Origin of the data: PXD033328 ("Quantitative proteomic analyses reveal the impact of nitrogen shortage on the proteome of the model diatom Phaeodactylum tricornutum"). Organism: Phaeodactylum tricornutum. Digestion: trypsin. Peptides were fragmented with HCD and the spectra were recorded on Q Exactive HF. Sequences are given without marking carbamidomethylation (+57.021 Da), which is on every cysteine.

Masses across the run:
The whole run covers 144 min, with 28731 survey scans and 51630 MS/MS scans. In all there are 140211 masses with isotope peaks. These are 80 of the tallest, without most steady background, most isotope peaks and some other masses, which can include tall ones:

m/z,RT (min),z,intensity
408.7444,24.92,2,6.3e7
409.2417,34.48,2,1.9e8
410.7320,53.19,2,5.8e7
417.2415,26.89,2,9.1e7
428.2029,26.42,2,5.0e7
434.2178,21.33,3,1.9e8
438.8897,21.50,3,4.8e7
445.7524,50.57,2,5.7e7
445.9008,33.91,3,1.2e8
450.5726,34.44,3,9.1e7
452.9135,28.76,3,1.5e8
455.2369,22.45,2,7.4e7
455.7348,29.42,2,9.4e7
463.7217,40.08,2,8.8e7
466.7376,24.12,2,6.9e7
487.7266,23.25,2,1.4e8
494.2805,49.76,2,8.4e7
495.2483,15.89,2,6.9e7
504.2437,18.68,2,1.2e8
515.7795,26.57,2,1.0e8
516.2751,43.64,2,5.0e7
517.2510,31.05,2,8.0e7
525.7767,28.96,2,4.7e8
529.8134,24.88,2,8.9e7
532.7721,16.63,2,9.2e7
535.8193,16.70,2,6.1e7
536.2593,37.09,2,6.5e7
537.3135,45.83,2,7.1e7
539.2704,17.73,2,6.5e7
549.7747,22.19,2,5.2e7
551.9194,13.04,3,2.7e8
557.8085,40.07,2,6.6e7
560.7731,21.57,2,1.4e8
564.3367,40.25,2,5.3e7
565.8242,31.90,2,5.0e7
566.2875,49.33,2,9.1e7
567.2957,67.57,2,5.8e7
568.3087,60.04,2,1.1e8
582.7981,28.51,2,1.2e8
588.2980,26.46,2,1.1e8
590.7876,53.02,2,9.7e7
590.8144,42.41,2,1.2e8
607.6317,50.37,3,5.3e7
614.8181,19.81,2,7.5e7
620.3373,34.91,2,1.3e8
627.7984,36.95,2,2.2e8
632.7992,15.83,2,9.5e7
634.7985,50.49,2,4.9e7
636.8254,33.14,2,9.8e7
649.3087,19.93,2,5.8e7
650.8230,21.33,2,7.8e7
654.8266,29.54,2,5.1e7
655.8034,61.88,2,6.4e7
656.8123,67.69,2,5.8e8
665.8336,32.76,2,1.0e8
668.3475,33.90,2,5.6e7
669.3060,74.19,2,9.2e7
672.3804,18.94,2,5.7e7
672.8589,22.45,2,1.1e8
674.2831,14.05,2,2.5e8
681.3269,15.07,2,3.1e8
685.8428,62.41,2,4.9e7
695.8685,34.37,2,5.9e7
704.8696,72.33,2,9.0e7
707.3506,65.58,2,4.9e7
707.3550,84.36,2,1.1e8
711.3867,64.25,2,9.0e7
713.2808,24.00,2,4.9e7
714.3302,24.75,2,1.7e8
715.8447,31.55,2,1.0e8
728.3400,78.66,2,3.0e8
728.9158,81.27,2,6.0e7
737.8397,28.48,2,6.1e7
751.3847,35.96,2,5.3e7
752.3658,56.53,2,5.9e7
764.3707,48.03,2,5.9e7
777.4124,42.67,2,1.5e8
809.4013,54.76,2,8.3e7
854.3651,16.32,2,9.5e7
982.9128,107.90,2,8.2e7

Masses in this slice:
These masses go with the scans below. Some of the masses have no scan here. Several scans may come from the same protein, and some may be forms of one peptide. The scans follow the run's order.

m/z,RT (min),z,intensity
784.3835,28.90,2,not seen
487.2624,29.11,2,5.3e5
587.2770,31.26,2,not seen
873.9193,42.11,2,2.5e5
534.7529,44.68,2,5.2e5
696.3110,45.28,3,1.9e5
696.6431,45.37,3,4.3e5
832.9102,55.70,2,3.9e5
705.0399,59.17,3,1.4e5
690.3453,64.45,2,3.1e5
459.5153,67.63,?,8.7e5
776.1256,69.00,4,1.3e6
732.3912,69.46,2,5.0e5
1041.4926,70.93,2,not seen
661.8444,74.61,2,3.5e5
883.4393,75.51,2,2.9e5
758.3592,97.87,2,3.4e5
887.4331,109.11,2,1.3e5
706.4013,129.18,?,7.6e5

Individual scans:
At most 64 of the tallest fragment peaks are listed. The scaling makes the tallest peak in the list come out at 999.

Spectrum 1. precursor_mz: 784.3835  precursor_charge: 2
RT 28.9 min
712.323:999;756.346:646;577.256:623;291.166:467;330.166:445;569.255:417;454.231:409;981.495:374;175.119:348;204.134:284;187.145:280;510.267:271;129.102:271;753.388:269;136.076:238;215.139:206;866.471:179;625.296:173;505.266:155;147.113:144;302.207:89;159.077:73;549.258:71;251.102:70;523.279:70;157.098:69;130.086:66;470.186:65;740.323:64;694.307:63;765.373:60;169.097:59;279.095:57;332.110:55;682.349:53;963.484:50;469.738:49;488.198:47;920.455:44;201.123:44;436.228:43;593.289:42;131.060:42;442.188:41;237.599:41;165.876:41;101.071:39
Assigned peaks:
mz,ion
175.119,y1
510.267,y4
625.296,y5
753.388,y6
866.471,y7
981.495,y8
157.098,b2
488.198,b5
963.484,y8-H2O
470.186,b5-H2O
569.255,b6-H2O
129.102,a2
332.110,internal-TDD
136.076,imm(Y)
Sequence: VGTDDVDLKDTAYR (prob. 0.99)
Protein: Alanine--tRNA ligase (PHATRDRAFT_15186, B7G7J0)

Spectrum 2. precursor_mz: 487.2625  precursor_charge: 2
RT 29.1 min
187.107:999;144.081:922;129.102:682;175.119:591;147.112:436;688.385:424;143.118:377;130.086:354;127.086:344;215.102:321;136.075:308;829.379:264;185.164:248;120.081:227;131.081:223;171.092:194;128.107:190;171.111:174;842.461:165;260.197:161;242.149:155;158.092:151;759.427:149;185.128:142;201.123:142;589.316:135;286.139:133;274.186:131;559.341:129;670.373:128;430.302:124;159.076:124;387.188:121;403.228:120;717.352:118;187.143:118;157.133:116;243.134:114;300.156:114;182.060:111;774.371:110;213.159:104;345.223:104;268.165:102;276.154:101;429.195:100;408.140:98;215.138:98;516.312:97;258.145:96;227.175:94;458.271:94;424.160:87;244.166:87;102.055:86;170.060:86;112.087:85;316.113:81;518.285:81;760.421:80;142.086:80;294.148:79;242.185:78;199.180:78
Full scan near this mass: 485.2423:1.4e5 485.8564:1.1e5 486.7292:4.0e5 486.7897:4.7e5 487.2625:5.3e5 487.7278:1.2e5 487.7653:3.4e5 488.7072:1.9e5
Assigned peaks:
mz,ion
147.112,y1
276.154,y2
518.285,y4
589.316,y5
688.385,y6
759.427,y7
215.102,b2
286.139,b3
129.102,y1-H2O
130.086,y1-NH3
387.188,y3-H2O
670.373,y6-H2O
187.107,a2
258.145,a3
242.149,internal-AVA
102.055,imm(E)
Sequence: DVAVALEEK (prob. 0.99)
Protein: Alanine--tRNA ligase (PHATRDRAFT_15186, B7G7J0)

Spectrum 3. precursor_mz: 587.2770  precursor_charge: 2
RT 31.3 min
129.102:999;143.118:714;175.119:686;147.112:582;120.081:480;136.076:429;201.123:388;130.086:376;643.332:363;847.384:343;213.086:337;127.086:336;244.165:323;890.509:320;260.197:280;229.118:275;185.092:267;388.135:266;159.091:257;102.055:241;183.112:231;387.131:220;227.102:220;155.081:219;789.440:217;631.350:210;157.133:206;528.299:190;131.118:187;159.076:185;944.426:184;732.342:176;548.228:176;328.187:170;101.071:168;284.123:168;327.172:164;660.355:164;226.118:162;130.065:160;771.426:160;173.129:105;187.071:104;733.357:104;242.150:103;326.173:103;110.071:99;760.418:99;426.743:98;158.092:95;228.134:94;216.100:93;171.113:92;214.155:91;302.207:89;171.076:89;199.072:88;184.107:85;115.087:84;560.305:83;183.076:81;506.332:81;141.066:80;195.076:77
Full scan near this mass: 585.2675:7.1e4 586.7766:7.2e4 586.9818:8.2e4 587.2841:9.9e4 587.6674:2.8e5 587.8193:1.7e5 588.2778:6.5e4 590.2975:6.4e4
Assigned peaks:
mz,ion
175.119,y1
548.228,y4
732.342,y6
847.384,y7
944.426,y8
229.118,b2
326.173,b3
158.092,y1-NH3
201.123,a2
102.055,imm(E)
Sequence: IDPDALEEDR selected as M+1 (prob. 0.99)
Protein: fructose-bisphosphatase (FBPC3, B7FRD3)

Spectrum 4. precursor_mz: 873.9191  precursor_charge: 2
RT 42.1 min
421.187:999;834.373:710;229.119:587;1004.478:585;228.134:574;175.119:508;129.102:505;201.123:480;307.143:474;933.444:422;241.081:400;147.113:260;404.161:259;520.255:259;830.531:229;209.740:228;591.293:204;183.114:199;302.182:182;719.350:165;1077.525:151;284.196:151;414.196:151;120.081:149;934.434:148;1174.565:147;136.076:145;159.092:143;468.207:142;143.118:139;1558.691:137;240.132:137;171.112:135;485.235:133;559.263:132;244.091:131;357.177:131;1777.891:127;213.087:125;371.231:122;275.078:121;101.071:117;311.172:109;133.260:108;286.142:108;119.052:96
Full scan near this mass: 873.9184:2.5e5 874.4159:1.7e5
Assigned peaks:
mz,ion
147.113,y1
307.143,y2
421.187,y3
520.255,y4
591.293,y5
719.350,y6
834.373,y7
933.444,y8
1004.478,y9
228.134,b3
357.177,b4
129.102,y1-H2O
404.161,y3-NH3
468.207,b5-H2O
101.071,a2
143.118,internal-AV-CO
171.112,internal-AV
183.114,internal-SI-H2O
201.123,internal-SI
229.119,internal-VE
244.091,internal-DQ
275.078,internal-NC
284.196,internal-IAV
286.142,internal-AVD
371.231,internal-SIAV
414.196,internal-AVDQ
Sequence: GAVEEGSIAVDQAVNCK (prob. 0.99)
Protein: Alanine--tRNA ligase (PHATRDRAFT_15186, B7G7J0)

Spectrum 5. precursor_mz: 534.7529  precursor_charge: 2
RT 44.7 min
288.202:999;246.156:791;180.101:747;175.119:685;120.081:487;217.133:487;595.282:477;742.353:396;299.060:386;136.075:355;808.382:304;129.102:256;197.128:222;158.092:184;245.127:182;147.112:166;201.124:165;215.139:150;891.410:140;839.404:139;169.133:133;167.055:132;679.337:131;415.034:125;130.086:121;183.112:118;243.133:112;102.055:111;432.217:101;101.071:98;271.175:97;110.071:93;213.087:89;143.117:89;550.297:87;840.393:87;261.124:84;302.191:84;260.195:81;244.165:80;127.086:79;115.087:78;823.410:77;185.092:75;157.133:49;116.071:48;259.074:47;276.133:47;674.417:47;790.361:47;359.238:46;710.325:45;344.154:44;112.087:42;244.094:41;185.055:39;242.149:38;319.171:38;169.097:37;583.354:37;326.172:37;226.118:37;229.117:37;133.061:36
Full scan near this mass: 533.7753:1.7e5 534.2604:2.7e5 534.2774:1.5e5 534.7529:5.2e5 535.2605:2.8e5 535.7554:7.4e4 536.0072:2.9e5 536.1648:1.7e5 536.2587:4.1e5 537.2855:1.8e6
Assigned peaks:
mz,ion
175.119,y1
288.202,y2
550.297,y4
679.337,y5
808.382,y6
261.124,b2
158.092,y1-NH3
271.175,y2-NH3
197.128,b2-CH4SO
326.172,b3-CH4SO
102.055,imm(E)
112.087,imm(R-NH3)
120.081,imm(F)
Sequence: LM(ox)EEFDLR (prob. 0.80); alternatively another sequence or form (prob. 0.20)
Protein: Alanine--tRNA ligase (PHATRDRAFT_15186, B7G7J0), if the peptide is right

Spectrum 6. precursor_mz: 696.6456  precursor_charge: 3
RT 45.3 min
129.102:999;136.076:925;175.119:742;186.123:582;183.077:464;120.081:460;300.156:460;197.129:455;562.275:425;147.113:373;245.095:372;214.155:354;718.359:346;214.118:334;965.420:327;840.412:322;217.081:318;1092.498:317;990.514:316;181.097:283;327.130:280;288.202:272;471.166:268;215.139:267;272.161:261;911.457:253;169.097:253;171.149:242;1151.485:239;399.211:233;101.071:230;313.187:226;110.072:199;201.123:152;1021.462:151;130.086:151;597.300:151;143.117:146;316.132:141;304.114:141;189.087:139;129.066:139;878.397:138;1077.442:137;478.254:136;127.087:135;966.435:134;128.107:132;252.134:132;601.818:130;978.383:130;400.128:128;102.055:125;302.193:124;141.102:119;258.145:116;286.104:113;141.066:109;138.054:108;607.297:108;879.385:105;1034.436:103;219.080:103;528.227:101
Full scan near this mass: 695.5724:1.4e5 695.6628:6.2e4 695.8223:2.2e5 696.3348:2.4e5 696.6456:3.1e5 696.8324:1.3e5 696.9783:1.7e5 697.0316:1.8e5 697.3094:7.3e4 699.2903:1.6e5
Assigned peaks:
mz,ion
175.119,y1
399.211,y3
562.275,y4
718.359,y6
878.397,y7
965.420,y8
1151.485,y10
528.227,b5-NH3
1034.436,b9-NH3
101.071,a1
214.155,a2
286.104,internal-SDT-H2O
304.114,internal-SDT
102.055,imm(E)
110.072,imm(H)
136.076,imm(Y)
Sequence: QLSDTYVEDASCGVYSHR selected as M+1 (prob. 0.90)
Protein: Uncharacterized protein (PTTT1_LOCUS43956, A0A8J9XB71)

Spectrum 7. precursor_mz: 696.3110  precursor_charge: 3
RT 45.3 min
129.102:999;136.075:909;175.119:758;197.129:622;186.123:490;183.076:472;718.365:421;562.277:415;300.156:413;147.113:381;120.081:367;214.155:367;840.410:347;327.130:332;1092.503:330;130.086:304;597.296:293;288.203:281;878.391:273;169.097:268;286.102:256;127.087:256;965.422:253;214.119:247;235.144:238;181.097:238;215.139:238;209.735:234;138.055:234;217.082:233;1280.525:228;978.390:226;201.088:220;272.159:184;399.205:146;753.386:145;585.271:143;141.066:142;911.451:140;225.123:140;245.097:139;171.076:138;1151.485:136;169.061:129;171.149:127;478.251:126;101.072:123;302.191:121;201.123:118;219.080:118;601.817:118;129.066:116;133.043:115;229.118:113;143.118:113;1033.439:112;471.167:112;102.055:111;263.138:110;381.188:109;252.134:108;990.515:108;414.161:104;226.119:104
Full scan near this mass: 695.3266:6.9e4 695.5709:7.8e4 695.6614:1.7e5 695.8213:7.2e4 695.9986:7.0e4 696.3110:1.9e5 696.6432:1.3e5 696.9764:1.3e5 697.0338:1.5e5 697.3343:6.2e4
Assigned peaks:
mz,ion
175.119,y1
399.205,y3
562.277,y4
718.365,y6
878.391,y7
965.422,y8
1151.485,y10
1280.525,y11
225.123,b2-NH3
1033.439,b9-H2O
101.072,a1
214.155,a2
102.055,imm(E)
133.043,imm(C(cam))
136.075,imm(Y)
Sequence: QLSDTYVEDASCGVYSHR (prob. 0.90)
Protein: Uncharacterized protein (PTTT1_LOCUS43956, A0A8J9XB71)

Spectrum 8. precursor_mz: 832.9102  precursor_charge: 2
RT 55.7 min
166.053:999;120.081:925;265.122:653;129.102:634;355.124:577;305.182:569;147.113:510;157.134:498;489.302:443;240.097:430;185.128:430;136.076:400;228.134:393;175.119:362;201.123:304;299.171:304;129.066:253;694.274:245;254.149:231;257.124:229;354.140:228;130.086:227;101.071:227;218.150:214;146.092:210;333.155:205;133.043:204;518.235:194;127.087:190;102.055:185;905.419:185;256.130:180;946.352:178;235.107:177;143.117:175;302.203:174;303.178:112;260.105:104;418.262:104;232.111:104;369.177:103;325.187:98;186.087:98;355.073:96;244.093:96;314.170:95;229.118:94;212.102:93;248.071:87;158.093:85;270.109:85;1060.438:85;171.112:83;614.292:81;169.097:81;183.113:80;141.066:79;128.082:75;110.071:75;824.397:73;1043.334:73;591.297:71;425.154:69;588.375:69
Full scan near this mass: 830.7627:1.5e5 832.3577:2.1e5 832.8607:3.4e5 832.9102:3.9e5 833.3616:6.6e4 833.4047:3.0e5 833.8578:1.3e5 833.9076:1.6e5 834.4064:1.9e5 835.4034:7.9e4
Assigned peaks:
mz,ion
147.113,y1
218.150,y2
305.182,y3
418.262,y4
489.302,y5
588.375,y6
257.124,b2
129.102,y1-H2O
130.086,y1-NH3
201.123,y2-NH3
240.097,b2-NH3
354.140,b3-H2O
355.124,b3-NH3
946.352,b8-H2O
101.071,a1
824.397,precursor-NH3 2+
102.055,imm(E)
120.081,imm(F)
Sequence: QQDFSNEDLVAISAK (prob. 0.99)
Protein: Uncharacterized protein (PTTT1_LOCUS43956, A0A8J9XB71)

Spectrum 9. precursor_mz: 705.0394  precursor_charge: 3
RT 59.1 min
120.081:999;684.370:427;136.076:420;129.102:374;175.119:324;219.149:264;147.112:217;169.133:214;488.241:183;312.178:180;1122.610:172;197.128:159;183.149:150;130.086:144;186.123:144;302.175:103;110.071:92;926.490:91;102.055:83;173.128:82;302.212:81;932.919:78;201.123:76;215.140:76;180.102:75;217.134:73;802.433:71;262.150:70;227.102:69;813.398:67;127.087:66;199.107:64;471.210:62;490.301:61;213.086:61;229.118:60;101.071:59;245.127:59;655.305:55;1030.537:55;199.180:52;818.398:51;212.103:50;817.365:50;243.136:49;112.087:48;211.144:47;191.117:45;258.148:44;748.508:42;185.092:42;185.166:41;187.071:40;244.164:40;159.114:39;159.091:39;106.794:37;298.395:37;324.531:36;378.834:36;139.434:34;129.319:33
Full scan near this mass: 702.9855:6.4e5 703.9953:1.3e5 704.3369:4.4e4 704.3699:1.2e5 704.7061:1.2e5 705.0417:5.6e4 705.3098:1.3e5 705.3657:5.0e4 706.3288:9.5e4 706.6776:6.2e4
Assigned peaks:
mz,ion
175.119,y1
262.150,y2
488.241,y4
684.370,y6
813.398,y7
926.490,y8
1122.610,y10
245.127,b2
217.134,a2
102.055,imm(E)
112.087,imm(R-NH3)
120.081,imm(F)
Sequence: FPIADSTKEPVLEPVPESR selected as M+2 (prob. 0.90)
Protein: Uncharacterized protein (PTTT1_LOCUS43956, A0A8J9XB71)

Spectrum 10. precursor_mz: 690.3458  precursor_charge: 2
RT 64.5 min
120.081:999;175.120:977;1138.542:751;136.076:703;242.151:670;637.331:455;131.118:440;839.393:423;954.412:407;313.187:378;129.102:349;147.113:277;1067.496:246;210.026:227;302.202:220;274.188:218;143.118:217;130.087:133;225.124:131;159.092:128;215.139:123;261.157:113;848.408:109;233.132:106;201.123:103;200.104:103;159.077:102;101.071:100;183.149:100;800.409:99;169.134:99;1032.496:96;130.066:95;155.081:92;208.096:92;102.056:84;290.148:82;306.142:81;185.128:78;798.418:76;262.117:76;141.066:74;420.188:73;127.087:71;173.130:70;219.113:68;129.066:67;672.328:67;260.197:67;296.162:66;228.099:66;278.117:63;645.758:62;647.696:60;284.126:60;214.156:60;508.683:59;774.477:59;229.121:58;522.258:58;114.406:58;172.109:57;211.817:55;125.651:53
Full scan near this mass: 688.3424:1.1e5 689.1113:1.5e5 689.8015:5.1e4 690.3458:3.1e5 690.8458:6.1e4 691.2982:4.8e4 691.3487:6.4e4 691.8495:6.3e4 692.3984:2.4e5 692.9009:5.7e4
Assigned peaks:
mz,ion
175.120,y1
290.148,y2
637.331,y5
839.393,y7
954.412,y8
1067.496,y9
1138.542,y10
242.151,b2
313.187,b3
420.188,y3-NH3
225.124,b2-NH3
296.162,b3-NH3
214.156,a2
172.109,internal-QA-CO
173.130,internal-SL-CO
185.128,internal-AL
200.104,internal-QA
201.123,internal-SL
229.121,internal-LD
101.071,imm(Q)
120.081,imm(F)
Sequence: IQALDSDSLFDR (prob. 0.99)
Protein: Lon N-terminal domain-containing protein (PHATRDRAFT_43043, B7FQF4)

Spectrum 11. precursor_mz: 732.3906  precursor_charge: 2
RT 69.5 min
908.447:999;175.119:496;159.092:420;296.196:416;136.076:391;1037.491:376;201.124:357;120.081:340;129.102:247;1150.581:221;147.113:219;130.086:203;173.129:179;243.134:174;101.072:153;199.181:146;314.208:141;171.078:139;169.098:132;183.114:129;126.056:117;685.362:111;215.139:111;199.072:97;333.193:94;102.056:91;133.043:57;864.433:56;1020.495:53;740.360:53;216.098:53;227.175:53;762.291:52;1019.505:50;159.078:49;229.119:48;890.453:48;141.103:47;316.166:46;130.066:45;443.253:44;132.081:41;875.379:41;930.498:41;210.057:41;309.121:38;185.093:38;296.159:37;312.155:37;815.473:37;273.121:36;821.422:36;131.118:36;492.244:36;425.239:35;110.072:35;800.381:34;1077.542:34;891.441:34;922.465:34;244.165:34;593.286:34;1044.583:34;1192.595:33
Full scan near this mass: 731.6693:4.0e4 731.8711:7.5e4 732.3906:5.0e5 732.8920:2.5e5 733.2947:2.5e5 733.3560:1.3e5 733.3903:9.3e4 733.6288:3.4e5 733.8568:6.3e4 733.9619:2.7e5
Assigned peaks:
mz,ion
175.119,y1
492.244,y4
593.286,y5
740.360,y6
908.447,y8
1037.491,y9
1150.581,y10
201.124,b2
314.208,b3
273.121,y2-NH3
183.114,b2-H2O
296.196,b3-H2O
173.129,a2
141.103,internal-PA-CO
169.098,internal-PA
199.181,internal-II-CO
215.139,internal-IE-CO
227.175,internal-II
243.134,internal-IE
316.166,internal-PAF
443.253,internal-SIIE
102.056,imm(E)
120.081,imm(F)
Sequence: ISIIEPAFTTTDR (prob. 0.99)
Protein: Uncharacterized protein (PTTT1_LOCUS43956, A0A8J9XB71)

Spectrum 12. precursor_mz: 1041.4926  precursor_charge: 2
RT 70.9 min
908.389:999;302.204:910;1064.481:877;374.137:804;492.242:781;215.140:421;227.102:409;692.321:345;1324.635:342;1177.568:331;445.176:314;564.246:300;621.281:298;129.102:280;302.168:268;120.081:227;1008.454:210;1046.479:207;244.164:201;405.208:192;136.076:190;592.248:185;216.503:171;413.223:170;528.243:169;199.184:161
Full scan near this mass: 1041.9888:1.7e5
Assigned peaks:
mz,ion
405.208,y5
492.242,y6
621.281,y7
692.321,y8
908.389,y10
1064.481,y12
1177.568,y13
1324.635,y14
129.102,y1-H2O
1046.479,y12-H2O
215.140,a2
227.102,internal-PE
374.137,internal-PEM(ox)
445.176,internal-APEM(ox)
120.081,imm(F)
Sequence: EIAPEM(ox)AFLGVSEAESGSGGK (prob. 0.90)
Protein: Alanine--tRNA ligase (PHATRDRAFT_15186, B7G7J0)

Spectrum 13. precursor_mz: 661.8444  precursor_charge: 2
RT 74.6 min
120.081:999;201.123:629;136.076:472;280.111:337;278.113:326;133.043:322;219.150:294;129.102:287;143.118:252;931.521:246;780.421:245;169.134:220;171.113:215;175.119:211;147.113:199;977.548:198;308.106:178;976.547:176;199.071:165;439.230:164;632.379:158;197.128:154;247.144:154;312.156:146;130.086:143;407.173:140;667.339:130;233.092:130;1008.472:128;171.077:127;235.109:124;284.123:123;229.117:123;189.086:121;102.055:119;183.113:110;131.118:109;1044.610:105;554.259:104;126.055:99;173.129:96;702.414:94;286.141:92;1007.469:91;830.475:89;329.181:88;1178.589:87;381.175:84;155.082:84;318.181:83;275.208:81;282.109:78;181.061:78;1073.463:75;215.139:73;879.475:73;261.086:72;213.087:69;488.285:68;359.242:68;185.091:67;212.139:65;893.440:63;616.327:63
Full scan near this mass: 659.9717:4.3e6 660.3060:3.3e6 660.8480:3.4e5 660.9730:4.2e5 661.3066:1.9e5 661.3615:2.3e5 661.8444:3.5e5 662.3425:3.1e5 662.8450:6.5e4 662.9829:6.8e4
Assigned peaks:
mz,ion
147.113,y1
632.379,y6
129.102,y1-H2O
130.086,y1-NH3
102.055,imm(E)
120.081,imm(F)
Sequence: FPGELM(ox)PGLAFK (prob. 0.60); alternatively another sequence or form (prob. 0.40)
Protein: Protein fucoxanthin chlorophyll a/c protein (Lhcf15, B7G8Q1), if the peptide is right

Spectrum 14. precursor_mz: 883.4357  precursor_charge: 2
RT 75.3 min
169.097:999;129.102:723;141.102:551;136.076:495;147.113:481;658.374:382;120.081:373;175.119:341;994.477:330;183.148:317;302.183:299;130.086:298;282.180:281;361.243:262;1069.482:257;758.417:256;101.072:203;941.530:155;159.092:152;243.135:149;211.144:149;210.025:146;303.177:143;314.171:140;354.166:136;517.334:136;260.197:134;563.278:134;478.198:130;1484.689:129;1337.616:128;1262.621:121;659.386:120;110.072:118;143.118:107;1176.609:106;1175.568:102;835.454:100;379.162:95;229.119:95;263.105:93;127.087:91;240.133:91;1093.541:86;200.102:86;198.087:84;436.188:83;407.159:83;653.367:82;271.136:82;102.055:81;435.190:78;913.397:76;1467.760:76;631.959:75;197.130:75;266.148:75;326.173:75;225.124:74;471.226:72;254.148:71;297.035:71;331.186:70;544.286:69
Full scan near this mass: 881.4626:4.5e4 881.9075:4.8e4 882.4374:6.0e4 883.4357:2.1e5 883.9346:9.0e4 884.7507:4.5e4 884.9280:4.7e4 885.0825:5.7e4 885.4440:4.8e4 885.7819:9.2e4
Assigned peaks:
mz,ion
147.113,y1
260.197,y2
361.243,y3
517.334,y5
994.477,y9
1093.541,y10
1337.616,y12
1484.689,y13
169.097,b2
282.180,b3
544.286,b5
129.102,y1-H2O
130.086,y1-NH3
141.102,a2
102.055,imm(E)
120.081,imm(F)
Sequence: APIFDEVCDTTGVTLK (prob. 0.99)
Protein: fructose-bisphosphatase (FBPC3, B7FRD3)

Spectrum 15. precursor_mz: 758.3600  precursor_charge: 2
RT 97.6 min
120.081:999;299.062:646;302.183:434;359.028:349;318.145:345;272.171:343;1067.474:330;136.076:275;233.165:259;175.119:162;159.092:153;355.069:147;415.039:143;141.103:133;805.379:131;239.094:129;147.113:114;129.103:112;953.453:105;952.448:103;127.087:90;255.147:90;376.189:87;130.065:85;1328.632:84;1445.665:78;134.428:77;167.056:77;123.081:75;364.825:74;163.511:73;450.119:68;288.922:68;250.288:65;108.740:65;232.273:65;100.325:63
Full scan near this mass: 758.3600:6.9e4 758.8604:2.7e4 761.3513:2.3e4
Assigned peaks:
mz,ion
175.119,y1
272.171,y2
805.379,y6
952.448,y7
1067.474,y8
255.147,y2-NH3
318.145,b3-H2O
120.081,imm(F)
953.453,y7 isotope
Sequence: STFIDFFEQEPR (prob. 0.90)
Protein: Alanine--tRNA ligase (PHATRDRAFT_15186, B7G7J0)

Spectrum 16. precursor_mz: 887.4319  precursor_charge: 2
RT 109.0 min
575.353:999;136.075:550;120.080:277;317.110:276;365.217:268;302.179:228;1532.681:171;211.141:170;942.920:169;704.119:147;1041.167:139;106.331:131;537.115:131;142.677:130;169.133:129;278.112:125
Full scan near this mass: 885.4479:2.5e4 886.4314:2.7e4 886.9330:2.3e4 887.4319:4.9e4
Assigned peaks:
mz,ion
365.217,y3
575.353,y5
317.110,b3
278.112,internal-NY
120.080,imm(F)
136.075,imm(Y)
Sequence: DSNYDIDVFQPLFAK selected as M+2 (prob. 0.60); alternatively another sequence or form (prob. 0.40)
Protein: Alanine--tRNA ligase (PHATRDRAFT_15186, B7G7J0), if the peptide is right

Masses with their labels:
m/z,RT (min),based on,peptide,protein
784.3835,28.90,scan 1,VGTDDVDLKDTAYR,Alanine--tRNA ligase (B7G7J0)
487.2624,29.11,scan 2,DVAVALEEK,Alanine--tRNA ligase (B7G7J0)
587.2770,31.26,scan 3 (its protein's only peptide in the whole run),IDPDALEEDR selected as M+1,FBPC3 (rests on one peptide)
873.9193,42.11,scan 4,GAVEEGSIAVDQAVNCK,Alanine--tRNA ligase (B7G7J0)
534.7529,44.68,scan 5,LM(ox)EEFDLR (uncertain),"Alanine--tRNA ligase (B7G7J0), if the peptide is right"
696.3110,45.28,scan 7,QLSDTYVEDASCGVYSHR,Uncharacterized protein (A0A8J9XB71)
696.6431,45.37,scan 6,QLSDTYVEDASCGVYSHR selected as M+1,Uncharacterized protein (A0A8J9XB71)
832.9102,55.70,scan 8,QQDFSNEDLVAISAK,Uncharacterized protein (A0A8J9XB71)
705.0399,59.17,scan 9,FPIADSTKEPVLEPVPESR selected as M+2,Uncharacterized protein (A0A8J9XB71)
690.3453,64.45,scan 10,IQALDSDSLFDR,Lon N-terminal domain-containing protein (B7FQF4)
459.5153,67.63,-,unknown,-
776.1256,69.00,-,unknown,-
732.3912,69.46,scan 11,ISIIEPAFTTTDR,Uncharacterized protein (A0A8J9XB71)
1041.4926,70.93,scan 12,EIAPEM(ox)AFLGVSEAESGSGGK,Alanine--tRNA ligase (B7G7J0)
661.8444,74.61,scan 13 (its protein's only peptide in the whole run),FPGELM(ox)PGLAFK (uncertain),"Lhcf15, if the peptide is right (rests on one peptide)"
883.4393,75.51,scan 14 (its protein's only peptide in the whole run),APIFDEVCDTTGVTLK,FBPC3 (rests on one peptide)
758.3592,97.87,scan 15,STFIDFFEQEPR,Alanine--tRNA ligase (B7G7J0)
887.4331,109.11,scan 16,DSNYDIDVFQPLFAK selected as M+2 (uncertain),"Alanine--tRNA ligase (B7G7J0), if the peptide is right"
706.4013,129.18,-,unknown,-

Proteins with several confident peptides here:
- Scans 1, 2, 4, 12 and 15: 5 peptides of Alanine--tRNA ligase (PHATRDRAFT_15186, B7G7J0). These scans cover residues 15-26, 286-299, 580-596, 834-842 and 868-888 of its 959 residues. Scans 5 and 16 may belong here too.
- Scans 3 and 14: 2 peptides of fructose-bisphosphatase (FBPC3, B7FRD3). These scans cover residues 52-67 and 212-221 of its 418 residues.
- Scans 6, 7, 8, 9 and 11: 4 peptides of Uncharacterized protein (PTTT1_LOCUS43956, A0A8J9XB71). These scans cover residues 37-49, 314-331, 360-374 and 395-413 of its 500 residues.